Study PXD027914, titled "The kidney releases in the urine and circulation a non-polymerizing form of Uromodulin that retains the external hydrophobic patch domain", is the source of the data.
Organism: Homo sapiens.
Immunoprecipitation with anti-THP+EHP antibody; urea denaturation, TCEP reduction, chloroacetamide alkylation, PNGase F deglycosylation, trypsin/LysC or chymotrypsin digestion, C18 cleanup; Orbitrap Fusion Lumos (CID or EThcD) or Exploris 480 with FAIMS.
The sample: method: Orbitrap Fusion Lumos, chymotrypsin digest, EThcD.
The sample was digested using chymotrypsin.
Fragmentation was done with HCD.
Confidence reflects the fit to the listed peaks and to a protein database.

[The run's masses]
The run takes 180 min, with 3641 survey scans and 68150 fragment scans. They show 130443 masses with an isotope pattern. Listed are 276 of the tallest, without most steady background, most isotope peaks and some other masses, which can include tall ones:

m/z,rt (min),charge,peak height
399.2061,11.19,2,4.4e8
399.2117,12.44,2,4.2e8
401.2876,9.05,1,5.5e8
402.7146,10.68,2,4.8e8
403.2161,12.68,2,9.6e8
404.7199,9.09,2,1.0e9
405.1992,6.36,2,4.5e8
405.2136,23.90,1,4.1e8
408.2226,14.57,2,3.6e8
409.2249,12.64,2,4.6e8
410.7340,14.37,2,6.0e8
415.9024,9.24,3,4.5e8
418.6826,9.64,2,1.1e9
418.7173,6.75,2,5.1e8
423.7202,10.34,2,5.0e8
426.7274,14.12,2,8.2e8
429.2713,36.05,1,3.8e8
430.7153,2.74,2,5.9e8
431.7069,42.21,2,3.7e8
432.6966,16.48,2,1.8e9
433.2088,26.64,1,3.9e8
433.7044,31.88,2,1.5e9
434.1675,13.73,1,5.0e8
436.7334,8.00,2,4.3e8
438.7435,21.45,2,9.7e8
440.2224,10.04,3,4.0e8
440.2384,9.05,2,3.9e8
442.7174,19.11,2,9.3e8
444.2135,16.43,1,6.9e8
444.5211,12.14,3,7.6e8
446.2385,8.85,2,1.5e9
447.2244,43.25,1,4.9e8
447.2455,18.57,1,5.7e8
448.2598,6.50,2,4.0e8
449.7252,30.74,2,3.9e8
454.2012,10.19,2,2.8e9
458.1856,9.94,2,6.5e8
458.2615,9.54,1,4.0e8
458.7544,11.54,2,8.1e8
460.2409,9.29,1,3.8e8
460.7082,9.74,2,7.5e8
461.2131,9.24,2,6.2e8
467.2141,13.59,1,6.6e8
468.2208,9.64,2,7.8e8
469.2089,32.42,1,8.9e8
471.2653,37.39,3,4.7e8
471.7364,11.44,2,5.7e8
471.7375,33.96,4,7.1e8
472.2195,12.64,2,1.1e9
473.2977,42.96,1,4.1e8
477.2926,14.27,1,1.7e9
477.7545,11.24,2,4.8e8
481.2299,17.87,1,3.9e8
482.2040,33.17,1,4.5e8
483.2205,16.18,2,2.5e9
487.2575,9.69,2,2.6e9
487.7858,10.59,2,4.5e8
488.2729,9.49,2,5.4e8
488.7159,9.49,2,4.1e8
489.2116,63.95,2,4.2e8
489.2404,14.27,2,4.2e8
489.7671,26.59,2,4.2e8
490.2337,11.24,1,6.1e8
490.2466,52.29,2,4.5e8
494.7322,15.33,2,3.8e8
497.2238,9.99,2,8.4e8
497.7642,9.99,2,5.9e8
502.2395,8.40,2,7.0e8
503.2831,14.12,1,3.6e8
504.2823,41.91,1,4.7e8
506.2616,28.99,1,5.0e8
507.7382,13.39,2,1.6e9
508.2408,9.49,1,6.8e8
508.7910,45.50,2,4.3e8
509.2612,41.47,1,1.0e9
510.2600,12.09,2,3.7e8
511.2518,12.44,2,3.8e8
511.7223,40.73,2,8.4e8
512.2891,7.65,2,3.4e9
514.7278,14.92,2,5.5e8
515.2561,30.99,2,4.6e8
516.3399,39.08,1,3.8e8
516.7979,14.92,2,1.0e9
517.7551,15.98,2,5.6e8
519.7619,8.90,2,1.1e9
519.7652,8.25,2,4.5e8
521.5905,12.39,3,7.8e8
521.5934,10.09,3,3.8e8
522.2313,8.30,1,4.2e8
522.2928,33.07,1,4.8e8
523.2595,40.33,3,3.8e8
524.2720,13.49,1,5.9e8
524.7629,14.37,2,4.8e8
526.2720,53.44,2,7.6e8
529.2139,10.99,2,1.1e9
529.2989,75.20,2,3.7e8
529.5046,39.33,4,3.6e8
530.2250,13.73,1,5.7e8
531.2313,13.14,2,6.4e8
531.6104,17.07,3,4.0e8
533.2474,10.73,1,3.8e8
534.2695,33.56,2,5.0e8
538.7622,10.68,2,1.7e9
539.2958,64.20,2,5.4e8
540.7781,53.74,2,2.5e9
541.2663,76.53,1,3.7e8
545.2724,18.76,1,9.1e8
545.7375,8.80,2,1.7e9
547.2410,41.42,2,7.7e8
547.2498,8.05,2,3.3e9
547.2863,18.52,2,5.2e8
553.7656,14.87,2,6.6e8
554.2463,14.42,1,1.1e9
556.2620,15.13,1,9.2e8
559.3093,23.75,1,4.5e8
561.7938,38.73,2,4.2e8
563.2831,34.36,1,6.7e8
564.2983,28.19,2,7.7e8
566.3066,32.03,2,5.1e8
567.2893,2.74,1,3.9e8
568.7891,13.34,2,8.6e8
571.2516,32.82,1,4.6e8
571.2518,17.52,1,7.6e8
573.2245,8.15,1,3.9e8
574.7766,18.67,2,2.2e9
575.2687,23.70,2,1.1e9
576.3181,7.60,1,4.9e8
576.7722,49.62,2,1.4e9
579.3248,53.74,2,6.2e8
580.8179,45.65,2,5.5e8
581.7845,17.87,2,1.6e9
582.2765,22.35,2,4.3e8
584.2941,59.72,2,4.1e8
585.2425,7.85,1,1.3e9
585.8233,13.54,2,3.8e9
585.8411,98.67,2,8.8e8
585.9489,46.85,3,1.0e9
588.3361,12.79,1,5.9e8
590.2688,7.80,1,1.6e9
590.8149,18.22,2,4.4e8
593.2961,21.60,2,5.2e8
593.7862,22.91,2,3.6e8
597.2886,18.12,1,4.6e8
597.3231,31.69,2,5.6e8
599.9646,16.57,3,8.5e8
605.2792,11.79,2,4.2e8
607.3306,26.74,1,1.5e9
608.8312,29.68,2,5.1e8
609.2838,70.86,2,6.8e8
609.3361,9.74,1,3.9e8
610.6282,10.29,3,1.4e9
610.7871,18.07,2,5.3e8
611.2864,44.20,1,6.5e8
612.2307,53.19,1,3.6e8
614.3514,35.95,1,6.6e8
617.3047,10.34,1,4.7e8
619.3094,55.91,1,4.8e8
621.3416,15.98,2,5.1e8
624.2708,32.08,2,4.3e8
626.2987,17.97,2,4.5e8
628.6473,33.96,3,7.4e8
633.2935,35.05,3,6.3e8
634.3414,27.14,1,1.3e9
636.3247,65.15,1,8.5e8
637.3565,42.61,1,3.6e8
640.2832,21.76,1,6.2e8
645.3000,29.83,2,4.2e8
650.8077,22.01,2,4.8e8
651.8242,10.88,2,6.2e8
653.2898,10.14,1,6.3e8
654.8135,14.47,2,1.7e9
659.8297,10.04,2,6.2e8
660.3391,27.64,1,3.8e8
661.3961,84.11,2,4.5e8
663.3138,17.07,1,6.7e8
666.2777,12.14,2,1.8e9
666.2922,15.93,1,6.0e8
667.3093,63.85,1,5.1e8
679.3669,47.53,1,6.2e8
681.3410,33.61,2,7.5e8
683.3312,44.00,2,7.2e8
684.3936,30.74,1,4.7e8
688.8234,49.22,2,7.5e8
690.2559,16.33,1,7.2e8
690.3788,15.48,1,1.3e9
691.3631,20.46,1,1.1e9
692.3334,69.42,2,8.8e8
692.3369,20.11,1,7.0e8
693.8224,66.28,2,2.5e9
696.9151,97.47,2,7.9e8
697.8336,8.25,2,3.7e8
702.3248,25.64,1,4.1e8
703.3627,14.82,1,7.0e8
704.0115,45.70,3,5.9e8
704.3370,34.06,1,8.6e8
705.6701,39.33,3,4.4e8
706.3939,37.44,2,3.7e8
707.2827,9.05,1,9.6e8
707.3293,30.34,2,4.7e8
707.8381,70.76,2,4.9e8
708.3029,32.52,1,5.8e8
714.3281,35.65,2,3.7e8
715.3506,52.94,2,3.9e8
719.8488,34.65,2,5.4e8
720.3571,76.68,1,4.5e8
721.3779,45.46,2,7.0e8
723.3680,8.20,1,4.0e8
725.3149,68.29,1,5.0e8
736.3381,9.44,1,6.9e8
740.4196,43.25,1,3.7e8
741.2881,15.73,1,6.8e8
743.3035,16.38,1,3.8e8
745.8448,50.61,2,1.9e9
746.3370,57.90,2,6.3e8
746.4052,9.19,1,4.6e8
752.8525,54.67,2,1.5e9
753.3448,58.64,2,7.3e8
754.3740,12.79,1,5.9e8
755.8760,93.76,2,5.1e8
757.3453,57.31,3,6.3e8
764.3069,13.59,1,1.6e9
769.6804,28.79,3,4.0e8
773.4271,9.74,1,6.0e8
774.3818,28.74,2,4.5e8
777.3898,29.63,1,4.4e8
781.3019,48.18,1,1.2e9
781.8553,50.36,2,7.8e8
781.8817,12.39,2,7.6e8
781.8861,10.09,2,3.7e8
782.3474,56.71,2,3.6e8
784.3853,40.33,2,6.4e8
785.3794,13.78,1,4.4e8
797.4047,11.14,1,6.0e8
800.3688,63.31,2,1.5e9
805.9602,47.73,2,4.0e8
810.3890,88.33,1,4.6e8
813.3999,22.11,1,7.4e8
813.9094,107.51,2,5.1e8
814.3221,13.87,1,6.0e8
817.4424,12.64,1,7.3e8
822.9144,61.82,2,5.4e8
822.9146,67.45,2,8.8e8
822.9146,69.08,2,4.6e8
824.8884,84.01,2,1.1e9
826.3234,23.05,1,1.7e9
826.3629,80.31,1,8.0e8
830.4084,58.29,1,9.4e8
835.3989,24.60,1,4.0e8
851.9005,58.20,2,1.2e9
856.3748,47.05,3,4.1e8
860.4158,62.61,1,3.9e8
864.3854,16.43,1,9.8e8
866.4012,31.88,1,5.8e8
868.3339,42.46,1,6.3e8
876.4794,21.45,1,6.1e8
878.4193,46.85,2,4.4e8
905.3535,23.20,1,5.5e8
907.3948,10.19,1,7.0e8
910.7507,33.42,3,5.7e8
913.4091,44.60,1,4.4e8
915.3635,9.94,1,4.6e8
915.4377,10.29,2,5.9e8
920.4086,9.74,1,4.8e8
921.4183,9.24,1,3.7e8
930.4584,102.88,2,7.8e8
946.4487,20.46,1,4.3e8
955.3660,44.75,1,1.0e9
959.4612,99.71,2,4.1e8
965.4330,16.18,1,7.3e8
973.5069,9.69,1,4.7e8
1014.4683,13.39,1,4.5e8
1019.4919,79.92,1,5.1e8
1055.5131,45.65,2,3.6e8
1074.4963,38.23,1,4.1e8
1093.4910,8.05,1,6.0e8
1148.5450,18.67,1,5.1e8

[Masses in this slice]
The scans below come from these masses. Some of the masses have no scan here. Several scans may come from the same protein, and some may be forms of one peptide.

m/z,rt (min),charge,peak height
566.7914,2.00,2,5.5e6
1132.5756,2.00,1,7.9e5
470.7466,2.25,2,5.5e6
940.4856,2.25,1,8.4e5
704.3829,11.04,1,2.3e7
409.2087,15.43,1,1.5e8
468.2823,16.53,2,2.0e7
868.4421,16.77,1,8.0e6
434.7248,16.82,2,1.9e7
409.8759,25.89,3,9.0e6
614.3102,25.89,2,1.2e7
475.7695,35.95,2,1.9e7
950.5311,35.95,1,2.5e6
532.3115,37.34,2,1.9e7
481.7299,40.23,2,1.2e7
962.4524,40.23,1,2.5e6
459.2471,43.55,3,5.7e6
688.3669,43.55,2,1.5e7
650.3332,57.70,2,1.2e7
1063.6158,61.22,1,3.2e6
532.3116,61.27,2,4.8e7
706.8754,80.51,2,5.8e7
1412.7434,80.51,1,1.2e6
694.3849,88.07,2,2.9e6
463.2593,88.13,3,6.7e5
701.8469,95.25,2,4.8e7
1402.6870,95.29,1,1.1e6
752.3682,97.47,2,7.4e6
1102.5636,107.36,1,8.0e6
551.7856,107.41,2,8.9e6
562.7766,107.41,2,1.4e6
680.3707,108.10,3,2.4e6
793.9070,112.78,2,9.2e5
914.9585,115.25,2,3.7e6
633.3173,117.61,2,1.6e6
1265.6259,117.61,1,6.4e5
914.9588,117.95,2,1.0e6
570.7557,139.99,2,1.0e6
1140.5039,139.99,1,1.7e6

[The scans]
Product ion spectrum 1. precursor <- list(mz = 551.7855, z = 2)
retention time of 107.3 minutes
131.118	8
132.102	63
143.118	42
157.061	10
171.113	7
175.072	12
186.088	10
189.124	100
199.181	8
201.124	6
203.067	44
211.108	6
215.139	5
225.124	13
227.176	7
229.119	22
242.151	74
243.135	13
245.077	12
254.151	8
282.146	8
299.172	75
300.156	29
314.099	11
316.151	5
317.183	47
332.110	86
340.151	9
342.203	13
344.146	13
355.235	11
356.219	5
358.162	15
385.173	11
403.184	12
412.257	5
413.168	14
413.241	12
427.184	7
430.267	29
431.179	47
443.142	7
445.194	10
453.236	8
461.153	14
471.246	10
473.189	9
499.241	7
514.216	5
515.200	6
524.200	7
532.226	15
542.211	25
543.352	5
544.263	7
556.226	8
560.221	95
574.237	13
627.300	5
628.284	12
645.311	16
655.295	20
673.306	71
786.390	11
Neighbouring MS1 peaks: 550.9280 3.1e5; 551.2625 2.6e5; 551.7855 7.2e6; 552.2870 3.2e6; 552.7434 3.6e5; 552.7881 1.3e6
Fragment annotation: 132.102 = y1, 189.124 = y2, 317.183 = y3, 430.267 = y4, 543.352 = y5, 203.067 = b2, 332.110 = b3, 431.179 = b4, 560.221 = b5, 673.306 = b6, 786.390 = b7, 171.113 = y2-H2O, 299.172 = y3-H2O, 300.156 = y3-NH3, 412.257 = y4-H2O, 413.241 = y4-NH3, 314.099 = b3-H2O, 413.168 = b4-H2O, 542.211 = b5-H2O, 655.295 = b6-H2O, 175.072 = a2, 403.184 = a4, 532.226 = a5, 645.311 = a6, 186.088 = internal-QG, 199.181 = internal-II-CO, 201.124 = internal-EV-CO, 211.108 = internal-EV-H2O, 215.139 = internal-EI-CO, 225.124 = internal-EI-H2O, 227.176 = internal-II, 229.119 = internal-EV, 242.151 = internal-IQ, 243.135 = internal-EI, 245.077 = internal-DE, 340.151 = internal-EVE-H2O, 342.203 = internal-VEI, 344.146 = internal-DEV, 355.235 = internal-IIQ, 356.219 = internal-EII, 358.162 = internal-EVE, 471.246 = internal-EVEI, 473.189 = internal-DEVE
Sequence: SDEVEIIQGL
Match probability: 99%
Next best: none

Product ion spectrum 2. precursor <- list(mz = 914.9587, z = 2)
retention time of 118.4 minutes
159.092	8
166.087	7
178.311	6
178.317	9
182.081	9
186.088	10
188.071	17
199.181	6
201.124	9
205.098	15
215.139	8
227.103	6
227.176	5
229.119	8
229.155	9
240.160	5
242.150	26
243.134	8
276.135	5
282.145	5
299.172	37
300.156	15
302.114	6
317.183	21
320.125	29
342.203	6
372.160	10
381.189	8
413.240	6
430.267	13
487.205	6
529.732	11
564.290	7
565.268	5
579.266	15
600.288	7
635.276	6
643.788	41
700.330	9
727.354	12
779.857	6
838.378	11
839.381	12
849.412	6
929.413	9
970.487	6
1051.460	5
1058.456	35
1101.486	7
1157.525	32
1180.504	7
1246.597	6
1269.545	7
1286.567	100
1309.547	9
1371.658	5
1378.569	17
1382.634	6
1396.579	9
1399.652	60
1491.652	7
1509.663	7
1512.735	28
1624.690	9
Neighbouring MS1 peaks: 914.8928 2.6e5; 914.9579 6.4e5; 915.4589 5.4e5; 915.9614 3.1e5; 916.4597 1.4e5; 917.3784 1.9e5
Against scan 1, the neutral mass is about 726.35 Da heavier. Shared peaks include scan 1's y3 and y4. Moved by the same mass: scan 1's b2 to 929.413 (b9 here), b3 to 1058.456 (b10 here), b4 to 1157.525 (b11 here), b5 to 1286.567 (b12 here), b6 to 1399.652 (b13 here).
Fragment annotation: 317.183 = y3, 430.267 = y4, 186.088 = b2, 564.290 = b6, 727.354 = b7, 929.413 = b9, 1058.456 = b10, 529.732 = b10++, 1157.525 = b11, 579.266 = b11++, 1286.567 = b12, 643.788 = b12++, 1399.652 = b13, 700.330 = b13++, 1512.735 = b14, 849.412 = b16++, 299.172 = y3-H2O, 300.156 = y3-NH3, 413.240 = y4-NH3, 1269.545 = b12-NH3, 635.276 = b12-NH3++, 1382.634 = b13-NH3, 1371.658 = a13, 199.181 = internal-II-CO, 201.124 = internal-EV-CO, 215.139 = internal-EI-CO, 227.176 = internal-II, 229.119 = internal-EV, 242.150 = internal-IQ, 243.134 = internal-EI, 342.203 = internal-VEI
Sequence: NAGALHYSDEVEIIQGL
Match probability: 99%
Next best: none

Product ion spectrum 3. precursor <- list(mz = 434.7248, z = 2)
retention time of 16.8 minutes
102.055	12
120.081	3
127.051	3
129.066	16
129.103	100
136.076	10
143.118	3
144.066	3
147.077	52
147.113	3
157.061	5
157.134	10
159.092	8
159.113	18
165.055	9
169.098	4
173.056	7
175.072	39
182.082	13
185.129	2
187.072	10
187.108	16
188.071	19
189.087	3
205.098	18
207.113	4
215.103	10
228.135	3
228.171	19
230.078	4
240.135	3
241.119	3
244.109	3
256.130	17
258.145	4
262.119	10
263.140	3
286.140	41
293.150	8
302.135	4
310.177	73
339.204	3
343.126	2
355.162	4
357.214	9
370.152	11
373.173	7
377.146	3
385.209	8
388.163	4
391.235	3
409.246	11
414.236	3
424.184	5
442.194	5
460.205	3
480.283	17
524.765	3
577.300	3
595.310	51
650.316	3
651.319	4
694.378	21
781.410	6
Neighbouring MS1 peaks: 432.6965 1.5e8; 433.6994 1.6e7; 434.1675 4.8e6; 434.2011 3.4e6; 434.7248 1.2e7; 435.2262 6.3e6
Fragment annotation: 182.082 = y1, 310.177 = y2, 409.246 = y3, 480.283 = y4, 595.310 = y5, 694.378 = y6, 781.410 = y7, 175.072 = b2, 460.205 = b5, 293.150 = y2-NH3, 391.235 = y3-H2O, 577.300 = y5-H2O, 157.061 = b2-H2O, 256.130 = b3-H2O, 442.194 = b5-H2O, 147.077 = a2, 159.113 = internal-SV-CO, 169.098 = internal-SV-H2O, 187.072 = internal-DA, 187.108 = internal-SV, 215.103 = internal-VD, 228.171 = internal-VK, 286.140 = internal-VDA, 302.135 = internal-SVD, 373.173 = internal-SVDA, 385.209 = internal-VDAV, 414.236 = internal-DAVK, 136.076 = imm(Y)
Sequence: SSVDAVKY
Match probability: 99%
Next best: none

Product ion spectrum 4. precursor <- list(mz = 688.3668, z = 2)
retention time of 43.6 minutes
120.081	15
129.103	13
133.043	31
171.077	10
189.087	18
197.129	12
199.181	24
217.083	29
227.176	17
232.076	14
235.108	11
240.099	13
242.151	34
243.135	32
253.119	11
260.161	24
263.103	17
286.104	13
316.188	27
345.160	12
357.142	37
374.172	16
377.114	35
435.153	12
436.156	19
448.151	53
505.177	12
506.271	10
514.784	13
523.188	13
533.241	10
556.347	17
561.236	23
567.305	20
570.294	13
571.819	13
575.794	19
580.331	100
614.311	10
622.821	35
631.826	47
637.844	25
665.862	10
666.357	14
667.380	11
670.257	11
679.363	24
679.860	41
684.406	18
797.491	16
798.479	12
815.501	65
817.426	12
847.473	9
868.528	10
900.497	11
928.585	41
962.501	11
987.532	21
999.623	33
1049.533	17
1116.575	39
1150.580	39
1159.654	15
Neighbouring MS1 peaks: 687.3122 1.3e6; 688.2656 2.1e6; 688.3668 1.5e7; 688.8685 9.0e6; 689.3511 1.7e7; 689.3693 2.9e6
Fragment annotation: 260.161 = y2, 815.501 = y7, 928.585 = y8, 999.623 = y9, 1159.654 = y10, 580.331 = y10++, 637.844 = y11++, 217.083 = b2, 377.114 = b3, 448.151 = b4, 561.236 = b5, 817.426 = b7, 987.532 = b9, 1116.575 = b10, 622.821 = b11++, 242.151 = y2-H2O, 243.135 = y2-NH3, 797.491 = y7-H2O, 798.479 = y7-NH3, 571.819 = y10-NH3++, 614.311 = b11-NH3++, 189.087 = a2, 533.241 = a5, 679.363 = parent-H2O++, 679.860 = parent-NH3++, 232.076 = internal-C[+57.0215]A, 345.160 = internal-C[+57.0215]AI, 133.043 = imm(C(cam))
Sequence: TDC[+57.0215]AIKKGLEQL
Match probability: 99%
Next best: none

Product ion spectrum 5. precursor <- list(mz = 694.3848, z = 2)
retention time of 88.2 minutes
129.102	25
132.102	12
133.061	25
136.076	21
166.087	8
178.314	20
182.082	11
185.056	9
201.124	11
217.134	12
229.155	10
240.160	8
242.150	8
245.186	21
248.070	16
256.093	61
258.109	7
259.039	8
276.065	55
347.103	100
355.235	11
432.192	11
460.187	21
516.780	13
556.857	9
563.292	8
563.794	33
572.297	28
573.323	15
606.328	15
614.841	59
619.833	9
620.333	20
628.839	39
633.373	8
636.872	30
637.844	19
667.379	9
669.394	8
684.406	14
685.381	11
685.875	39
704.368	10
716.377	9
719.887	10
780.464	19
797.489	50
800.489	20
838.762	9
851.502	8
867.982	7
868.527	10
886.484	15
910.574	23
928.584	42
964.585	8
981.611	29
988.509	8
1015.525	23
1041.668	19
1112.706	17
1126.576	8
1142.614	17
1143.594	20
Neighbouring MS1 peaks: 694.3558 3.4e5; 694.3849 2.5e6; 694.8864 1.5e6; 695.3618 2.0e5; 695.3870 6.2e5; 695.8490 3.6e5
Fragment annotation: 132.102 = y1, 245.186 = y2, 800.489 = y7, 928.584 = y8, 1041.668 = y9, 1112.706 = y10, 556.857 = y10++, 636.872 = y11++, 276.065 = b2, 347.103 = b3, 460.187 = b4, 716.377 = b6, 886.484 = b8, 1015.525 = b9, 1143.594 = b10, 572.297 = b10++, 628.839 = b11++, 355.235 = y3-H2O, 910.574 = y8-H2O, 563.292 = b10-H2O++, 619.833 = b11-H2O++, 248.070 = a2, 432.192 = a4, 685.381 = parent-H2O++, 685.875 = parent-NH3++, 242.150 = internal-QL, 258.109 = internal-EQ
Sequence: DC[+57.0215]AIKKGLEQLL
Match probability: 99%
Next best: none

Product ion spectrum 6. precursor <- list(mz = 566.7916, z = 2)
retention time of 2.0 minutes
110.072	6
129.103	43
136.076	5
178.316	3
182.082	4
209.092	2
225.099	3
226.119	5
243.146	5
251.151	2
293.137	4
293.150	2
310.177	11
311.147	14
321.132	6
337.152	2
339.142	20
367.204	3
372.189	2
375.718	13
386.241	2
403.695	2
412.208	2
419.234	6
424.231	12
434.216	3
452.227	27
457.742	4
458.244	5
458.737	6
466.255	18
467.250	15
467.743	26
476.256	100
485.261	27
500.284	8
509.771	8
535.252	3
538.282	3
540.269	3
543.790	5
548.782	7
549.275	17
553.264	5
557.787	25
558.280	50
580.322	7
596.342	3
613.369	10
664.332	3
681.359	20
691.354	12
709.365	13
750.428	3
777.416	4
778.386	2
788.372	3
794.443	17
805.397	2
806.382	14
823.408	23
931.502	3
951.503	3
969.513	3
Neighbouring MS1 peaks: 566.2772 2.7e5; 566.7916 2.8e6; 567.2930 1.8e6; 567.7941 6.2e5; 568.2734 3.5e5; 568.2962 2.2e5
Fragment annotation: 182.082 = y1, 310.177 = y2, 553.264 = y4, 681.359 = y5, 794.443 = y6, 931.502 = y7, 466.255 = y7++, 509.771 = y8++, 538.282 = y9++, 339.142 = b4, 452.227 = b5, 580.322 = b6, 709.365 = b7, 823.408 = b8, 412.208 = b8++, 951.503 = b9, 476.256 = b9++, 293.150 = y2-NH3, 535.252 = y4-H2O, 664.332 = y5-NH3, 777.416 = y6-NH3, 457.742 = y7-NH3++, 321.132 = b4-H2O, 434.216 = b5-H2O, 691.354 = b7-H2O, 805.397 = b8-H2O, 806.382 = b8-NH3, 403.695 = b8-NH3++, 467.250 = b9-H2O++, 467.743 = b9-NH3++, 311.147 = a4, 424.231 = a5, 557.787 = parent-H2O++, 558.280 = parent-NH3++, 225.099 = internal-SH, 243.146 = internal-NK, 251.151 = internal-HL, 372.189 = internal-KEN, 500.284 = internal-KENK, 110.072 = imm(H), 136.076 = imm(Y)
Sequence: GGSHLKENKY
Match probability: 99%
Next best: none

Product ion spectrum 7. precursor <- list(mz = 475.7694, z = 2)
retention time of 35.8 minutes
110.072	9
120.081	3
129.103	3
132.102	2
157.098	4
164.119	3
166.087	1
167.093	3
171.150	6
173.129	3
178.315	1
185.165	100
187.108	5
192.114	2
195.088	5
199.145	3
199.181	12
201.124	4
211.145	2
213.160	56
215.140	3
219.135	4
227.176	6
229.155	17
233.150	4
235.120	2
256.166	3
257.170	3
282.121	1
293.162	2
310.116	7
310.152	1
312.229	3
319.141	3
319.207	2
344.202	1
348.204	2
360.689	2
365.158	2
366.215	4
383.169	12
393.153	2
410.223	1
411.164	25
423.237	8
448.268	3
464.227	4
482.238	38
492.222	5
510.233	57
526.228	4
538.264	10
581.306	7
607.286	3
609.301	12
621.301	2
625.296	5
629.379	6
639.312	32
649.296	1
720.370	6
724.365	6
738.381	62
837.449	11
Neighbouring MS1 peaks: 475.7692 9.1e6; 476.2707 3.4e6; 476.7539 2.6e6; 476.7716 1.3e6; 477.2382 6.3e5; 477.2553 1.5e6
Fragment annotation: 132.102 = y1, 229.155 = y2, 366.215 = y3, 423.237 = y4, 538.264 = y5, 639.312 = y6, 738.381 = y7, 837.449 = y8, 213.160 = b2, 312.229 = b3, 410.223 = b8++, 211.145 = y2-H2O, 348.204 = y3-H2O, 621.301 = y6-H2O, 720.370 = y7-H2O, 360.689 = y7-H2O++, 185.165 = a2, 167.093 = internal-GH-CO, 171.150 = internal-VV-CO, 173.129 = internal-VT-CO, 195.088 = internal-GH, 199.145 = internal-VV, 201.124 = internal-VT, 235.120 = internal-HP, 310.116 = internal-DGH, 411.164 = internal-TDGH, 110.072 = imm(H)
Sequence: IVVTDGHPL
Match probability: 99%
Next best: none

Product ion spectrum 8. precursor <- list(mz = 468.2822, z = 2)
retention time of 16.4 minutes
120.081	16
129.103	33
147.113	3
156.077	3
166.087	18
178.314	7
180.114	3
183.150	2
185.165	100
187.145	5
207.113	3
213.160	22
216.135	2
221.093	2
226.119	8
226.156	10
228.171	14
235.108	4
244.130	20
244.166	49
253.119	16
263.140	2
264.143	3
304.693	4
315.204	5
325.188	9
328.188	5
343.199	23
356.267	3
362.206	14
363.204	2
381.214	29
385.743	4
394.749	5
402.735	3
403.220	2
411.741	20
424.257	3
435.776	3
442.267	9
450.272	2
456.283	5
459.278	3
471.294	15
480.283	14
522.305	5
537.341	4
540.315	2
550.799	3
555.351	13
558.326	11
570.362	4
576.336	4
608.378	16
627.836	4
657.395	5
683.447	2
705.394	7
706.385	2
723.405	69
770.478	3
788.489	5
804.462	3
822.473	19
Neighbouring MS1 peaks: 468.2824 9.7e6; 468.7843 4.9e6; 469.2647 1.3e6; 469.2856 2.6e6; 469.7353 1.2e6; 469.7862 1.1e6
Fragment annotation: 166.087 = y1, 253.119 = y2, 381.214 = y3, 480.283 = y4, 608.378 = y5, 304.693 = y5++, 723.405 = y6, 362.206 = y6++, 822.473 = y7, 411.741 = y7++, 213.160 = b2, 328.188 = b3, 456.283 = b4, 555.351 = b5, 683.447 = b6, 770.478 = b7, 385.743 = b7++, 235.108 = y2-H2O, 363.204 = y3-H2O, 705.394 = y6-H2O, 706.385 = y6-NH3, 804.462 = y7-H2O, 402.735 = y7-H2O++, 537.341 = b5-H2O, 185.165 = a2, 459.278 = parent-H2O++, 216.135 = internal-KS, 228.171 = internal-KV, 244.130 = internal-DK, 315.204 = internal-VKS, 343.199 = internal-VDK, 356.267 = internal-KVK, 442.267 = internal-VDKV, 471.294 = internal-DKVK, 120.081 = imm(F)
Sequence: LVDKVKSF
Match probability: 99%
Next best: none

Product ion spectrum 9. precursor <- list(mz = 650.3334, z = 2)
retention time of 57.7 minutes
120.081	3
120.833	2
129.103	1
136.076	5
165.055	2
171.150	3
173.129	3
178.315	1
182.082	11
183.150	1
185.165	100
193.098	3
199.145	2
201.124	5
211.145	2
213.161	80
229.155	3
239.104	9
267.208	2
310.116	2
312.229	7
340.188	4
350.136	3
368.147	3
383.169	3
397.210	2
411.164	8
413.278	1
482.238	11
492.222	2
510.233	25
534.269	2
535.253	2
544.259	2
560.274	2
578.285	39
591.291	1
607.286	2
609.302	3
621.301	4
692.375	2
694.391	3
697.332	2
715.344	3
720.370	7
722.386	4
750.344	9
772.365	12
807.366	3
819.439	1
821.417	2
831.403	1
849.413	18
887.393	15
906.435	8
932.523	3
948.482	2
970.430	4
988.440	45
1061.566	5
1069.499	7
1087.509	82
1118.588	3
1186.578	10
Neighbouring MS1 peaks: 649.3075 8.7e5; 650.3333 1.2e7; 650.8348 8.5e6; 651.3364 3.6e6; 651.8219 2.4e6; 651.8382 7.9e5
Compared with scan 7, the neutral mass is about 349.13 Da heavier. Recurring here: that scan's b2 and b3. Shifted by that mass: scan 7's y2 to 578.285 (y5 here), y3 to 715.344 (y6 here), y4 to 772.365 (y7 here), y5 to 887.393 (y8 here), y6 to 988.440 (y9 here).
Fragment annotation: 182.082 = y1, 239.104 = y2, 368.147 = y3, 578.285 = y5, 715.344 = y6, 772.365 = y7, 887.393 = y8, 988.440 = y9, 1087.509 = y10, 544.259 = y10++, 1186.578 = y11, 213.161 = b2, 312.229 = b3, 413.278 = b4, 722.386 = b7, 819.439 = b8, 932.523 = b9, 1061.566 = b10, 1118.588 = b11, 350.136 = y3-H2O, 560.274 = y5-H2O, 697.332 = y6-H2O, 970.430 = y9-H2O, 1069.499 = y10-H2O, 535.253 = y10-H2O++, 185.165 = a2, 694.391 = a7, 171.150 = internal-VV-CO, 173.129 = internal-VT-CO, 183.150 = internal-PL-CO, 199.145 = internal-VV, 201.124 = internal-VT, 211.145 = internal-PL, 310.116 = internal-DGH, 340.188 = internal-PLE, 397.210 = internal-PLEG, 411.164 = internal-TDGH, 136.076 = imm(Y)
Sequence: IVVTDGHPLEGY
Match probability: 99%
Next best: none

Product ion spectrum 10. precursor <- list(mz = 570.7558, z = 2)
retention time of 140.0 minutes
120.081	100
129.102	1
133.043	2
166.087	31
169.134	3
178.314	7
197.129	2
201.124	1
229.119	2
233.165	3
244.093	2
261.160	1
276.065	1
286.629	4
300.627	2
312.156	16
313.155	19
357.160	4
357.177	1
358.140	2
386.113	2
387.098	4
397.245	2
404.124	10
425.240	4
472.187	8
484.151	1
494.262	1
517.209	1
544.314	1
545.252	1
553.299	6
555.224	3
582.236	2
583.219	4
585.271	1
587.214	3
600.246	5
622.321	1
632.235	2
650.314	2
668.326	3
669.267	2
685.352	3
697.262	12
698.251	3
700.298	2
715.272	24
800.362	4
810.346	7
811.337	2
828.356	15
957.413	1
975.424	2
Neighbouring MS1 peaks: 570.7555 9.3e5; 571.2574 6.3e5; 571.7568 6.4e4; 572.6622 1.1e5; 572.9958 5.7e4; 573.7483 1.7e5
Fragment annotation: 166.087 = y1, 313.155 = y2, 244.093 = b2, 404.124 = b3, 600.246 = b5, 715.272 = b6, 828.356 = b7, 975.424 = b8, 622.321 = y5-H2O, 386.113 = b3-H2O, 387.098 = b3-NH3, 484.151 = b4-NH3, 582.236 = b5-H2O, 583.219 = b5-NH3, 697.262 = b6-H2O, 698.251 = b6-NH3, 810.346 = b7-H2O, 811.337 = b7-NH3, 957.413 = b8-H2O, 800.362 = a7, 169.134 = internal-PV-CO, 197.129 = internal-PV, 201.124 = internal-DL-CO, 229.119 = internal-DL, 233.165 = internal-LF-CO, 261.160 = internal-LF, 276.065 = internal-DC[+57.0215], 312.156 = internal-PVD, 357.160 = internal-C[+57.0215]PV, 425.240 = internal-PVDL, 472.187 = internal-DC[+57.0215]PV, 120.081 = imm(F), 133.043 = imm(C(cam))
Sequence: QDC[+57.0215]PVDLFF
Match probability: 98%
Next best: none

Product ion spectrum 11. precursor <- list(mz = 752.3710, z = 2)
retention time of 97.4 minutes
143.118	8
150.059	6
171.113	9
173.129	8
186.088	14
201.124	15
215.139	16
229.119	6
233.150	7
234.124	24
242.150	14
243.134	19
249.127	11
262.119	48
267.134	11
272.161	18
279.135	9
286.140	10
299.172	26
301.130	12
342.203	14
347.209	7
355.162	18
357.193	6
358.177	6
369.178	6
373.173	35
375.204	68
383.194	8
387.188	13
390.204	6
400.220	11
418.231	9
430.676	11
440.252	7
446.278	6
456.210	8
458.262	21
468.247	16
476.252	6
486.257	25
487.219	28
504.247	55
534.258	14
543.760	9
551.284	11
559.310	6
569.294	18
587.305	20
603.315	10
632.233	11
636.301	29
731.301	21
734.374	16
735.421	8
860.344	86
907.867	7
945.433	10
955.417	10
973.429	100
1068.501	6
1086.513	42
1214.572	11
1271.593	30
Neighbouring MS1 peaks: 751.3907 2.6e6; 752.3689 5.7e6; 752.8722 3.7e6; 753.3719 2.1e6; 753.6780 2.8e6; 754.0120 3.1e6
Fragment annotation: 233.150 = y2, 418.231 = y4, 301.130 = b2, 632.233 = b5, 731.301 = b6, 860.344 = b7, 430.676 = b7++, 973.429 = b8, 487.219 = b8++, 1086.513 = b9, 543.760 = b9++, 1214.572 = b10, 1271.593 = b11, 636.301 = b11++, 215.139 = y2-H2O, 272.161 = y3-H2O, 400.220 = y4-H2O, 955.417 = b8-H2O, 1068.501 = b9-H2O, 945.433 = a8, 143.118 = internal-GL-CO, 171.113 = internal-GL, 186.088 = internal-QG, 201.124 = internal-EV-CO, 229.119 = internal-EV, 242.150 = internal-IQ, 243.134 = internal-EI, 299.172 = internal-IQG, 342.203 = internal-VEI
Sequence: HYSDEVEIIQGLT
Match probability: 99%
Next best: none

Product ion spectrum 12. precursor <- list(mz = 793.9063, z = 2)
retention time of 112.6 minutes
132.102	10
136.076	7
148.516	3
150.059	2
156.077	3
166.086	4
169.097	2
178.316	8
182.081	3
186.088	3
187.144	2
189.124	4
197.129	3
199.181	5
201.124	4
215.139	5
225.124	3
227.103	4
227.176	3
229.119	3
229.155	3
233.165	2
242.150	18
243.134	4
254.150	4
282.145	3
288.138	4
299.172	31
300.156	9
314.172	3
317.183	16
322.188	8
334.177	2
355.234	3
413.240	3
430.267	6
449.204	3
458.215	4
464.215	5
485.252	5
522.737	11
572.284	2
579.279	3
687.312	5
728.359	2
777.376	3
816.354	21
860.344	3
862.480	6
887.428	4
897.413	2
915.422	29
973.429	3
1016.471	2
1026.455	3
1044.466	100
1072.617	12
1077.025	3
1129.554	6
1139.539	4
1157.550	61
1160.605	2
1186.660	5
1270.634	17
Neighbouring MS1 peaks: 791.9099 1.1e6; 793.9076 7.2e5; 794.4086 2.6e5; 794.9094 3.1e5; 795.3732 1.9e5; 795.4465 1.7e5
Compared with scan 2, the neutral mass is about 242.10 Da lighter. Recurring here: scan 2's y3 and y4. Moved by the same mass: that scan's b6 to 322.188 (b3 here), b7 to 485.252 (b4 here), b9 to 687.312 (b6 here), b10 to 816.354 (b7 here), b11 to 915.422 (b8 here).
Fragment annotation: 132.102 = y1, 189.124 = y2, 317.183 = y3, 430.267 = y4, 322.188 = b3, 485.252 = b4, 572.284 = b5, 687.312 = b6, 816.354 = b7, 915.422 = b8, 458.215 = b8++, 1044.466 = b9, 522.737 = b9++, 1157.550 = b10, 579.279 = b10++, 1270.634 = b11, 728.359 = b13++, 299.172 = y3-H2O, 300.156 = y3-NH3, 413.240 = y4-NH3, 897.413 = b8-H2O, 1026.455 = b9-H2O, 1139.539 = b10-H2O, 887.428 = a8, 1016.471 = a9, 1129.554 = a10, 186.088 = internal-QG, 199.181 = internal-II-CO, 201.124 = internal-EV-CO, 215.139 = internal-EI-CO, 225.124 = internal-EI-H2O, 227.176 = internal-II, 229.119 = internal-EV, 242.150 = internal-IQ, 243.134 = internal-EI, 355.234 = internal-IIQ, 136.076 = imm(Y)
Sequence: ALHYSDEVEIIQGL
Match probability: 99%
Next best: none

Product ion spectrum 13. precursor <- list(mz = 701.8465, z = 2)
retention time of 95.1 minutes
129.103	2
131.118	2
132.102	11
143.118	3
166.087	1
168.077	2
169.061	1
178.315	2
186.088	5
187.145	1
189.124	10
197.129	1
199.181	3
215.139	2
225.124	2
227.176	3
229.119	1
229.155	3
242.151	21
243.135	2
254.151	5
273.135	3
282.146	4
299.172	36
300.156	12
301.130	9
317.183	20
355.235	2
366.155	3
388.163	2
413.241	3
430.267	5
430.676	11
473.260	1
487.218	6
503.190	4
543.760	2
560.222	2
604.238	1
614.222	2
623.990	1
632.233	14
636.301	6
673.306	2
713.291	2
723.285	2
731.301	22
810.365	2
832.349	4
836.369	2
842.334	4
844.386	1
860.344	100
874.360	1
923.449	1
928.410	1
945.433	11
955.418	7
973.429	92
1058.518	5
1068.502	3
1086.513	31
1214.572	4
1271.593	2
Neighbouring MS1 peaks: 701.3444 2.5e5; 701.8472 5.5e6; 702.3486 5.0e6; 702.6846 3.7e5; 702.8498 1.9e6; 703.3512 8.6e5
Relative to scan 11, this peptide measures about 101.05 Da lighter. Recurring here: scan 11's b7++, b8, b8++, b9, b9++, b10, b11 and b11++. Shifted by that mass: scan 11's y2 to 132.102 (y1 here), y4 to 317.183 (y3 here).
Fragment annotation: 132.102 = y1, 189.124 = y2, 317.183 = y3, 430.267 = y4, 301.130 = b2, 388.163 = b3, 503.190 = b4, 632.233 = b5, 731.301 = b6, 366.155 = b6++, 860.344 = b7, 430.676 = b7++, 973.429 = b8, 487.218 = b8++, 1086.513 = b9, 543.760 = b9++, 1214.572 = b10, 1271.593 = b11, 636.301 = b11++, 299.172 = y3-H2O, 300.156 = y3-NH3, 413.241 = y4-NH3, 614.222 = b5-H2O, 713.291 = b6-H2O, 842.334 = b7-H2O, 955.418 = b8-H2O, 1068.502 = b9-H2O, 273.135 = a2, 604.238 = a5, 832.349 = a7, 945.433 = a8, 1058.518 = a9, 186.088 = internal-QG, 199.181 = internal-II-CO, 215.139 = internal-EI-CO, 225.124 = internal-EI-H2O, 227.176 = internal-II, 229.119 = internal-EV, 242.151 = internal-IQ, 243.135 = internal-EI, 355.235 = internal-IIQ
Sequence: HYSDEVEIIQGL
Match probability: 99%
Next best: none

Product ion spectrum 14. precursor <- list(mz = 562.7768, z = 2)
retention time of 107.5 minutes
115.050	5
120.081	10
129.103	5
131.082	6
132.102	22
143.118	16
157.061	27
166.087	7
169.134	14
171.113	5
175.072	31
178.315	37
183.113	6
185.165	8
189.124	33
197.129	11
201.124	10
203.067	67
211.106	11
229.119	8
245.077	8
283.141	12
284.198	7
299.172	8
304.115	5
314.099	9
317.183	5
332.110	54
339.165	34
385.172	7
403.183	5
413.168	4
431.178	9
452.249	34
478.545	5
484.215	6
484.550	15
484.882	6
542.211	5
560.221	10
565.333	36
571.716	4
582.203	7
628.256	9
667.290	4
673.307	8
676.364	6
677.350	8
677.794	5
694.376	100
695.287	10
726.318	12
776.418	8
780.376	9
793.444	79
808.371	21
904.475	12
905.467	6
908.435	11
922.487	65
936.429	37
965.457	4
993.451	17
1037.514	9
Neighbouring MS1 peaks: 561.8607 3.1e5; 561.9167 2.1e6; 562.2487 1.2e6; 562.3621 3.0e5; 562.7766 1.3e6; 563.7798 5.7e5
Fragment annotation: none
Sequence: no reliable match

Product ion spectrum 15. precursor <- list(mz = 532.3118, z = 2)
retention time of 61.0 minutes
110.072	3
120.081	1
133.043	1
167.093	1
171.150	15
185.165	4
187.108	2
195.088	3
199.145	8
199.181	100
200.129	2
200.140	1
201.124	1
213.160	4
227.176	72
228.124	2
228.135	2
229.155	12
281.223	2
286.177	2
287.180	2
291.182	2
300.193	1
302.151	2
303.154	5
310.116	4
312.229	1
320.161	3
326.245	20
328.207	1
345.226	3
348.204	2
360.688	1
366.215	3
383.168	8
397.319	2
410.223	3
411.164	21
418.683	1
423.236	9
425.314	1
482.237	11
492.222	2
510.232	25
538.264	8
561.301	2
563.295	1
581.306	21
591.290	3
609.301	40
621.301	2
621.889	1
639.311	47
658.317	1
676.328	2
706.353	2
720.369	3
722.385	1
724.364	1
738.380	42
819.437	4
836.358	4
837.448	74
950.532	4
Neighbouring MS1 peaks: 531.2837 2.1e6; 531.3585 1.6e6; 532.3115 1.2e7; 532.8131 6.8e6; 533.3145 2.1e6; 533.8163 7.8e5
Relative to scan 7, this peptide measures about 113.08 Da heavier. Recurring here: scan 7's y2, y3, y4, y5, y6, y7 and y8. Moved by the same mass: that scan's b2 to 326.245 (b3 here), b3 to 425.314 (b4 here).
Fragment annotation: 229.155 = y2, 366.215 = y3, 423.236 = y4, 538.264 = y5, 639.311 = y6, 320.161 = y6++, 738.380 = y7, 837.448 = y8, 950.532 = y9, 227.176 = b2, 326.245 = b3, 425.314 = b4, 348.204 = y3-H2O, 621.301 = y6-H2O, 720.369 = y7-H2O, 360.688 = y7-H2O++, 819.437 = y8-H2O, 410.223 = y8-H2O++, 199.181 = a2, 397.319 = a4, 167.093 = internal-GH-CO, 171.150 = internal-VV-CO, 185.165 = internal-IV-CO, 195.088 = internal-GH, 199.145 = internal-VV, 201.124 = internal-VT, 213.160 = internal-IV, 300.193 = internal-VVT, 310.116 = internal-DGH, 312.229 = internal-IVV, 411.164 = internal-TDGH, 110.072 = imm(H)
Sequence: LIVVTDGHPL
Match probability: 99%
Next best: none

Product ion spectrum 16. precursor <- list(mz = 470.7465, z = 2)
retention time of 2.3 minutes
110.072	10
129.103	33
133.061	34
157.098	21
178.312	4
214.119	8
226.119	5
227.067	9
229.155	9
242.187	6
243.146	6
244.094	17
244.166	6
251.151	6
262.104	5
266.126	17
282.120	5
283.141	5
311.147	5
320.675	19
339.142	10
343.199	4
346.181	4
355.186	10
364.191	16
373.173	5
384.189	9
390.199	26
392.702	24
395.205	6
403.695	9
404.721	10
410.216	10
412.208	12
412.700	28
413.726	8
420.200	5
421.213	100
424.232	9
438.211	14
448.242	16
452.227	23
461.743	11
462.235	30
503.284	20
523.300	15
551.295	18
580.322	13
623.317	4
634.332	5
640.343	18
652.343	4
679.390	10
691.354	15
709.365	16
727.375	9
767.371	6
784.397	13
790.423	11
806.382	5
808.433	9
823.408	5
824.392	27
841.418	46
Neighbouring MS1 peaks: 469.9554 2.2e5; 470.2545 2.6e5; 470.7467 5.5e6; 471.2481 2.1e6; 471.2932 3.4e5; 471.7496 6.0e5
Fragment annotation: 133.061 = y1, 262.104 = y2, 390.199 = y3, 503.284 = y4, 640.343 = y5, 320.675 = y5++, 727.375 = y6, 364.191 = y6++, 784.397 = y7, 392.702 = y7++, 841.418 = y8, 421.213 = y8++, 157.098 = b2, 214.119 = b3, 438.211 = b5, 551.295 = b6, 679.390 = b7, 808.433 = b8, 404.721 = b8++, 244.094 = y2-H2O, 373.173 = y3-NH3, 623.317 = y5-NH3, 709.365 = y6-H2O, 355.186 = y6-H2O++, 767.371 = y7-NH3, 384.189 = y7-NH3++, 823.408 = y8-H2O, 824.392 = y8-NH3, 412.208 = y8-H2O++, 412.700 = y8-NH3++, 283.141 = b4-H2O, 420.200 = b5-H2O, 790.423 = b8-H2O, 129.103 = a2, 410.216 = a5, 523.300 = a6, 461.743 = parent-H2O++, 462.235 = parent-NH3++, 242.187 = internal-LK, 251.151 = internal-HL, 282.120 = internal-GSH, 339.142 = internal-GGSH, 395.205 = internal-GSHL, 110.072 = imm(H)
Sequence: VGGSHLKEN
Match probability: 99%
Next best: none

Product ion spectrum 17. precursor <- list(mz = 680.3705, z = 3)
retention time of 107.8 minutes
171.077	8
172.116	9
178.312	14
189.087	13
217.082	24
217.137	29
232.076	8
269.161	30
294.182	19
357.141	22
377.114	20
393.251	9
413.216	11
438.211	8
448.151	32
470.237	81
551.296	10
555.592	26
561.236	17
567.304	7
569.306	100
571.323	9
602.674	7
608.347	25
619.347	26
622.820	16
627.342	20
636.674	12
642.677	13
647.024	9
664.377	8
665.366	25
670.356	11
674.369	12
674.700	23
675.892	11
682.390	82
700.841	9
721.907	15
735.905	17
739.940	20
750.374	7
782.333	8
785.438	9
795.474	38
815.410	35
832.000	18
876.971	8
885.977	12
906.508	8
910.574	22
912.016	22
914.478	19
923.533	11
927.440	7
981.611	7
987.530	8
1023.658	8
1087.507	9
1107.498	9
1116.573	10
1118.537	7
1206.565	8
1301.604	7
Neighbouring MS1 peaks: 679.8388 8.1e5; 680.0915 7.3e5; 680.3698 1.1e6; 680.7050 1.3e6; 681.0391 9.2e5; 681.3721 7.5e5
Compared with scan 4, the neutral mass is about 663.37 Da heavier. The peaks in common include scan 4's b2, b3, b4, b5, b9, b10 and b11++. Shifted by that mass, divided by the ion's charge: that scan's y2 to 923.533 (y9 here), y10++ to 912.016 (y17++ here).
Fragment annotation: 269.161 = y2, 413.216 = y4, 470.237 = y5, 569.306 = y6, 682.390 = y7, 795.474 = y8, 923.533 = y9, 675.892 = y13++, 739.940 = y14++, 832.000 = y16++, 912.016 = y17++, 608.347 = y17+++, 217.082 = b2, 377.114 = b3, 448.151 = b4, 561.236 = b5, 987.530 = b9, 1116.573 = b10, 622.820 = b11++, 735.905 = b13++, 785.438 = b14++, 885.977 = b17++, 551.296 = y6-H2O, 664.377 = y7-H2O, 906.508 = y9-NH3, 670.356 = b12-H2O++, 876.971 = b17-H2O++, 189.087 = a2, 674.369 = parent-H2O+++, 674.700 = parent-NH3+++, 232.076 = internal-C[+57.0215]A
Sequence: TDC[+57.0215]AIKKGLEQLLVGGSHL
Match probability: 99%
Next best: none

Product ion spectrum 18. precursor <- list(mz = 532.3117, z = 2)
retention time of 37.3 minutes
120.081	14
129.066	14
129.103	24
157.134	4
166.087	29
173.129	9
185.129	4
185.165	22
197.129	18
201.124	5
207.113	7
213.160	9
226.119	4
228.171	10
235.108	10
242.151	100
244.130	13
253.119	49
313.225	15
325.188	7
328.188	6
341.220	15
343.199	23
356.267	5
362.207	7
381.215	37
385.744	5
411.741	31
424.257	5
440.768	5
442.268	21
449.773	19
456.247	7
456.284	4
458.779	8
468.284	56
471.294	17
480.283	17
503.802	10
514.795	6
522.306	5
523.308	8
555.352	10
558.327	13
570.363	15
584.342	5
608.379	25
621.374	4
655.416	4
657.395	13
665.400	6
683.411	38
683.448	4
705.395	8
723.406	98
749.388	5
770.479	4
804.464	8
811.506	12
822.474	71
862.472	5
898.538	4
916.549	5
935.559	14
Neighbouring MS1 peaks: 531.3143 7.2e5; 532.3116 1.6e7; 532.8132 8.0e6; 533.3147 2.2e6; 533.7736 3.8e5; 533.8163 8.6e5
Relative to scan 8, the neutral mass is about 128.06 Da heavier. The peaks in common include that scan's y2, y3, y4, y5, y6, y6++, y7 and y7++. Shifted by that mass: scan 8's b2 to 341.220 (b4 here), b3 to 456.247 (b5 here), b4 to 584.342 (b6 here), b5 to 683.411 (b7 here), b6 to 811.506 (b8 here).
Fragment annotation: 166.087 = y1, 253.119 = y2, 381.215 = y3, 480.283 = y4, 608.379 = y5, 723.406 = y6, 362.207 = y6++, 822.474 = y7, 411.741 = y7++, 935.559 = y8, 468.284 = y8++, 503.802 = y9++, 129.066 = b2, 242.151 = b3, 341.220 = b4, 456.247 = b5, 584.342 = b6, 683.411 = b7, 811.506 = b8, 898.538 = b9, 449.773 = b9++, 235.108 = y2-H2O, 705.395 = y6-H2O, 804.464 = y7-H2O, 665.400 = b7-H2O, 440.768 = b9-H2O++, 313.225 = a4, 655.416 = a7, 523.308 = parent-H2O++, 157.134 = internal-AL-CO, 185.129 = internal-AL, 185.165 = internal-LV-CO, 213.160 = internal-LV, 228.171 = internal-KV, 244.130 = internal-DK, 328.188 = internal-LVD, 343.199 = internal-VDK, 356.267 = internal-KVK, 442.268 = internal-VDKV, 456.284 = internal-LVDK, 471.294 = internal-DKVK, 120.081 = imm(F)
Sequence: GALVDKVKSF
Match probability: 99%
Next best: none

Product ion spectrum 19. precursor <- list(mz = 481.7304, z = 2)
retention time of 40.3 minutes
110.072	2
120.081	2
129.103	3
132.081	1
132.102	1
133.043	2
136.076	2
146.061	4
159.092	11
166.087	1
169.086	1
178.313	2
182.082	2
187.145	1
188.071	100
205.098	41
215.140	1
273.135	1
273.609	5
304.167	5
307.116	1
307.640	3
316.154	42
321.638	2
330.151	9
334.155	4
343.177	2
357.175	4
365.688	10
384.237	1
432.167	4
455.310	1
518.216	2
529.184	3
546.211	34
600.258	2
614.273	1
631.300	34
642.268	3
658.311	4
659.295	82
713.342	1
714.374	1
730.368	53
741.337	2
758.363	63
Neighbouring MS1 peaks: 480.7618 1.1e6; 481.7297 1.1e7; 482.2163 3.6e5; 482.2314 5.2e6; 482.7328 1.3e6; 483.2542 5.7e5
Fragment annotation: 205.098 = y1, 304.167 = y2, 432.167 = b3, 546.211 = b4, 273.609 = b4++, 659.295 = b5, 330.151 = b5++, 758.363 = b6, 529.184 = b4-NH3, 642.268 = b5-NH3, 321.638 = b5-NH3++, 741.337 = b6-NH3, 133.043 = a1, 518.216 = a4, 631.300 = a5, 730.368 = a6, 384.237 = internal-RNL, 159.092 = imm(W)
Sequence: C[+57.0215]DRNLVW
Match probability: 98%
Next best: none

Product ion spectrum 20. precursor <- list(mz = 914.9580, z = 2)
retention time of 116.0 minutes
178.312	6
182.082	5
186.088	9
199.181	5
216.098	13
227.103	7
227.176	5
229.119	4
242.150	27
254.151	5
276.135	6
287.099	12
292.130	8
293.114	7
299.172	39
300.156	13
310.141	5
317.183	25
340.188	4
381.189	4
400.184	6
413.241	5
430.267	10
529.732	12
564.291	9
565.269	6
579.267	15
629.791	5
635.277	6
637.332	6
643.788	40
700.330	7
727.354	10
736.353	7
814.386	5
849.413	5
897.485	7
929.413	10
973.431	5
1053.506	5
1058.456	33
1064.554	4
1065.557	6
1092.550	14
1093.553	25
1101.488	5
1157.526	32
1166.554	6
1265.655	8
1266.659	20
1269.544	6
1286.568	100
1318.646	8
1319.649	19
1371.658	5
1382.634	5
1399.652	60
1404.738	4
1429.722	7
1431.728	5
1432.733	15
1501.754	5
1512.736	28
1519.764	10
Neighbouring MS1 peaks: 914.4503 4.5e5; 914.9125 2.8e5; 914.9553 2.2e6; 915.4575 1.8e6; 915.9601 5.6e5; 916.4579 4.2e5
Same precursor as scan 2, but 2 min earlier. Shared peaks include that scan's b12, b12++, b13, b13++, b14, b16++, y3 and y4.
Fragment annotation: 317.183 = y3, 430.267 = y4, 186.088 = b2, 564.291 = b6, 727.354 = b7, 814.386 = b8, 929.413 = b9, 1058.456 = b10, 529.732 = b10++, 1157.526 = b11, 579.267 = b11++, 1286.568 = b12, 643.788 = b12++, 1399.652 = b13, 700.330 = b13++, 1512.736 = b14, 849.413 = b16++, 299.172 = y3-H2O, 300.156 = y3-NH3, 413.241 = y4-NH3, 1269.544 = b12-NH3, 635.277 = b12-NH3++, 1382.634 = b13-NH3, 1371.658 = a13, 199.181 = internal-II-CO, 227.176 = internal-II, 229.119 = internal-EV, 242.150 = internal-IQ
Sequence: NAGALHYSDEVEIIQGL
Match probability: 99%
Next best: none

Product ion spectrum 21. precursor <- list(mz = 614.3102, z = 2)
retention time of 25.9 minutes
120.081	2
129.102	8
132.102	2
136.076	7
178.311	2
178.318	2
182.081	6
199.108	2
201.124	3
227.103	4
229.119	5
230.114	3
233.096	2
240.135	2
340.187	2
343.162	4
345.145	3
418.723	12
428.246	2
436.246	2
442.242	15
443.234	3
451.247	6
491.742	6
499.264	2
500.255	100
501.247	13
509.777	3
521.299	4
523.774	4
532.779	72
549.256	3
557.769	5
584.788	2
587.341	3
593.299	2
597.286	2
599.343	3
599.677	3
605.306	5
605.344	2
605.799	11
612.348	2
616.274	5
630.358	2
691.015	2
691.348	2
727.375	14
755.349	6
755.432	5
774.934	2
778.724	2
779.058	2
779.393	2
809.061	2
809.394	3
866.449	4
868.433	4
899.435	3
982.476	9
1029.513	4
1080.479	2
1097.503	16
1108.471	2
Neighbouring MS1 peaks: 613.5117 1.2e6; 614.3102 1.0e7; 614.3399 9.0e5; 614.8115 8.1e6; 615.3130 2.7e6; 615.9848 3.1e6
Fragment annotation: 182.081 = y1, 345.145 = y2, 501.247 = y3, 616.274 = y4, 443.234 = y6++, 500.255 = y7++, 557.769 = y8++, 229.119 = b2, 343.162 = b3, 612.348 = b5, 727.375 = b6, 442.242 = b7++, 523.774 = b8++, 755.349 = y5-NH3, 868.433 = y6-NH3, 982.476 = y7-NH3, 491.742 = y7-NH3++, 1097.503 = y8-NH3, 549.256 = y8-NH3++, 866.449 = b7-NH3, 1029.513 = b8-NH3, 201.124 = a2, 605.306 = parent-H2O++, 605.799 = parent-NH3++, 499.264 = internal-DNLR, 136.076 = imm(Y)
Sequence: IDNLRDRYY
Match probability: 99%
Next best: none

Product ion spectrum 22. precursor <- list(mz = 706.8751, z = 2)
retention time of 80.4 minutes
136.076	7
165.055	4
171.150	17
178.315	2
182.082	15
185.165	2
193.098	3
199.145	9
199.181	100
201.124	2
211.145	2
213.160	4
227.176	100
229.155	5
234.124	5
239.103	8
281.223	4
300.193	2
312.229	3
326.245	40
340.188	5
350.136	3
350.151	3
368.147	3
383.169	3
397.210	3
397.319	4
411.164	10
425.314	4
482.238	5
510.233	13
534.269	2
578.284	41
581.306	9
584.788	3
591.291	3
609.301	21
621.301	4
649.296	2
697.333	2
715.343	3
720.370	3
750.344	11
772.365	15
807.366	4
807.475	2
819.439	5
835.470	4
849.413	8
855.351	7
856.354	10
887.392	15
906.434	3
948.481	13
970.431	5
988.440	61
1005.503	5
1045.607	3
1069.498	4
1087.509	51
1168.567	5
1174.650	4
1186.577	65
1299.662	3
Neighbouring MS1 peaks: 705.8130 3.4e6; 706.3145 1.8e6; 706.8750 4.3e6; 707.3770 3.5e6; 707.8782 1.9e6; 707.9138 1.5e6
Against scan 9, the neutral mass is about 113.08 Da heavier. Shared peaks include scan 9's y3, y5, y6, y7, y8, y9, y10 and y11. Moved by the same mass: scan 9's b2 to 326.245 (b3 here), b3 to 425.314 (b4 here), b7 to 835.470 (b8 here), b9 to 1045.607 (b10 here), b10 to 1174.650 (b11 here).
Fragment annotation: 182.082 = y1, 239.103 = y2, 368.147 = y3, 578.284 = y5, 715.343 = y6, 772.365 = y7, 887.392 = y8, 988.440 = y9, 1087.509 = y10, 1186.577 = y11, 1299.662 = y12, 227.176 = b2, 326.245 = b3, 425.314 = b4, 835.470 = b8, 1045.607 = b10, 1174.650 = b11, 350.136 = y3-H2O, 697.333 = y6-H2O, 970.431 = y9-H2O, 1069.498 = y10-H2O, 1168.567 = y11-H2O, 584.788 = y11-H2O++, 199.181 = a2, 397.319 = a4, 807.475 = a8, 171.150 = internal-VV-CO, 185.165 = internal-IV-CO, 199.145 = internal-VV, 201.124 = internal-VT, 211.145 = internal-PL, 213.160 = internal-IV, 300.193 = internal-VVT, 312.229 = internal-IVV, 340.188 = internal-PLE, 397.210 = internal-PLEG, 411.164 = internal-TDGH, 136.076 = imm(Y)
Sequence: LIVVTDGHPLEGY
Match probability: 99%
Next best: none

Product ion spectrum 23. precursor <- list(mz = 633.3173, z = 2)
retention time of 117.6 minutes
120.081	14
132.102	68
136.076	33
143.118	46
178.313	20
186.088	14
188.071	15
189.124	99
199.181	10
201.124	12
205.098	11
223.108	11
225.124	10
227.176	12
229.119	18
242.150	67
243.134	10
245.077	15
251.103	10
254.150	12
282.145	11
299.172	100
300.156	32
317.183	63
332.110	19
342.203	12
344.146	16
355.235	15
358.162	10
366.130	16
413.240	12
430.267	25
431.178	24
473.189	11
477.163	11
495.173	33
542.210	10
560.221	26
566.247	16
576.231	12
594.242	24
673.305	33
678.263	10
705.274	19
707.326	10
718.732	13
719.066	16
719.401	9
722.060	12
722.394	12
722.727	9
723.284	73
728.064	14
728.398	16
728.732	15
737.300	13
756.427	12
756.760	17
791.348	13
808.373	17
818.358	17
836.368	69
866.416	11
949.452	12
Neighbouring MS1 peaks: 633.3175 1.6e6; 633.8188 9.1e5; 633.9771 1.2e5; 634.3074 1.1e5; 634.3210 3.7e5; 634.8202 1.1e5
Against scan 13, the neutral mass is about 137.06 Da lighter. Recurring here: that scan's y1, y2, y3 and y4. Shifted by that mass: scan 13's b3 to 251.103 (b2 here), b4 to 366.130 (b3 here), b5 to 495.173 (b4 here), b6 to 594.242 (b5 here), b7 to 723.284 (b6 here).
Fragment annotation: 132.102 = y1, 189.124 = y2, 317.183 = y3, 430.267 = y4, 251.103 = b2, 366.130 = b3, 495.173 = b4, 594.242 = b5, 723.284 = b6, 836.368 = b7, 949.452 = b8, 299.172 = y3-H2O, 300.156 = y3-NH3, 413.240 = y4-NH3, 477.163 = b4-H2O, 576.231 = b5-H2O, 705.274 = b6-H2O, 818.358 = b7-H2O, 223.108 = a2, 566.247 = a5, 808.373 = a7, 186.088 = internal-QG, 199.181 = internal-II-CO, 201.124 = internal-EV-CO, 225.124 = internal-EI-H2O, 227.176 = internal-II, 229.119 = internal-EV, 242.150 = internal-IQ, 243.134 = internal-EI, 245.077 = internal-DE, 332.110 = internal-SDE, 342.203 = internal-VEI, 344.146 = internal-DEV, 355.235 = internal-IIQ, 358.162 = internal-EVE, 431.178 = internal-SDEV, 473.189 = internal-DEVE, 136.076 = imm(Y)
Sequence: YSDEVEIIQGL
Match probability: 99%
Next best: none

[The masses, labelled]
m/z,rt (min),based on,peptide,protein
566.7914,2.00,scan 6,GGSHLKENKY,COL6A1
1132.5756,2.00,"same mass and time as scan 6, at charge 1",GGSHLKENKY,COL6A1
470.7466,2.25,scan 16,VGGSHLKEN,COL6A1
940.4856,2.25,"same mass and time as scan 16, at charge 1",VGGSHLKEN,COL6A1
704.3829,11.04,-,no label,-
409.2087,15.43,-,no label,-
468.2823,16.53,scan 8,LVDKVKSF,COL6A1
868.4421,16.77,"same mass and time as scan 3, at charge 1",SSVDAVKY,COL6A1
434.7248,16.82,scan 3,SSVDAVKY,COL6A1
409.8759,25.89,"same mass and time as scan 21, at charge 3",IDNLRDRYY,COL6A1
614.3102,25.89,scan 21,IDNLRDRYY,COL6A1
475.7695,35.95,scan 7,IVVTDGHPL,COL6A1
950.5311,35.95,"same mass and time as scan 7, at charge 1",IVVTDGHPL,COL6A1
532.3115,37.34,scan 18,GALVDKVKSF,COL6A1
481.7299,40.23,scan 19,C[+57.0215]DRNLVW,COL6A1
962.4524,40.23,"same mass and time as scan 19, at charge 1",C[+57.0215]DRNLVW,COL6A1
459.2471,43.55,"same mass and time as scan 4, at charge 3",TDC[+57.0215]AIKKGLEQL,COL6A1
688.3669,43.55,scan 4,TDC[+57.0215]AIKKGLEQL,COL6A1
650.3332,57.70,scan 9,IVVTDGHPLEGY,COL6A1
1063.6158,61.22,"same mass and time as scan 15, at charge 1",LIVVTDGHPL,COL6A1
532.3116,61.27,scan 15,LIVVTDGHPL,COL6A1
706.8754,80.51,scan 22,LIVVTDGHPLEGY,COL6A1
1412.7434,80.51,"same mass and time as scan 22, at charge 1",LIVVTDGHPLEGY,COL6A1
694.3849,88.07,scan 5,DC[+57.0215]AIKKGLEQLL,COL6A1
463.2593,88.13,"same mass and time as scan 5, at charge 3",DC[+57.0215]AIKKGLEQLL,COL6A1
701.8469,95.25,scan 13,HYSDEVEIIQGL,COL6A1
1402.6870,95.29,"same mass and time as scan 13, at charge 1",HYSDEVEIIQGL,COL6A1
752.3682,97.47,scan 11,HYSDEVEIIQGLT,COL6A1
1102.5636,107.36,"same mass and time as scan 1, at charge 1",SDEVEIIQGL,COL6A1
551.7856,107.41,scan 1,SDEVEIIQGL,COL6A1
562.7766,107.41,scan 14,no label,-
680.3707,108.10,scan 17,TDC[+57.0215]AIKKGLEQLLVGGSHL,COL6A1
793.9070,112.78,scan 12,ALHYSDEVEIIQGL,COL6A1
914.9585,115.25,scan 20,NAGALHYSDEVEIIQGL,COL6A1
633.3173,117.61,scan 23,YSDEVEIIQGL,COL6A1
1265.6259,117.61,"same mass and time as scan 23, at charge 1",YSDEVEIIQGL,COL6A1
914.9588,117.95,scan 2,NAGALHYSDEVEIIQGL,COL6A1
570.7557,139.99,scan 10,QDC[+57.0215]PVDLFF,COL6A1
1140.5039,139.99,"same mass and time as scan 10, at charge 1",QDC[+57.0215]PVDLFF,COL6A1

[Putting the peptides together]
- Scans 1, 2, 3, 4, 5, 6, 7, 8, 9, 10, 11, 12, 13, 15, 16, 17, 18, 19, 20, 21, 22 and 23: 21 peptides of Collagen alpha-1(VI) chain (COL6A1, P12109). These scans cover residues 32-40, 56-65, 70-78, 80-104, 115-122 and 129-165 of its 1028 residues.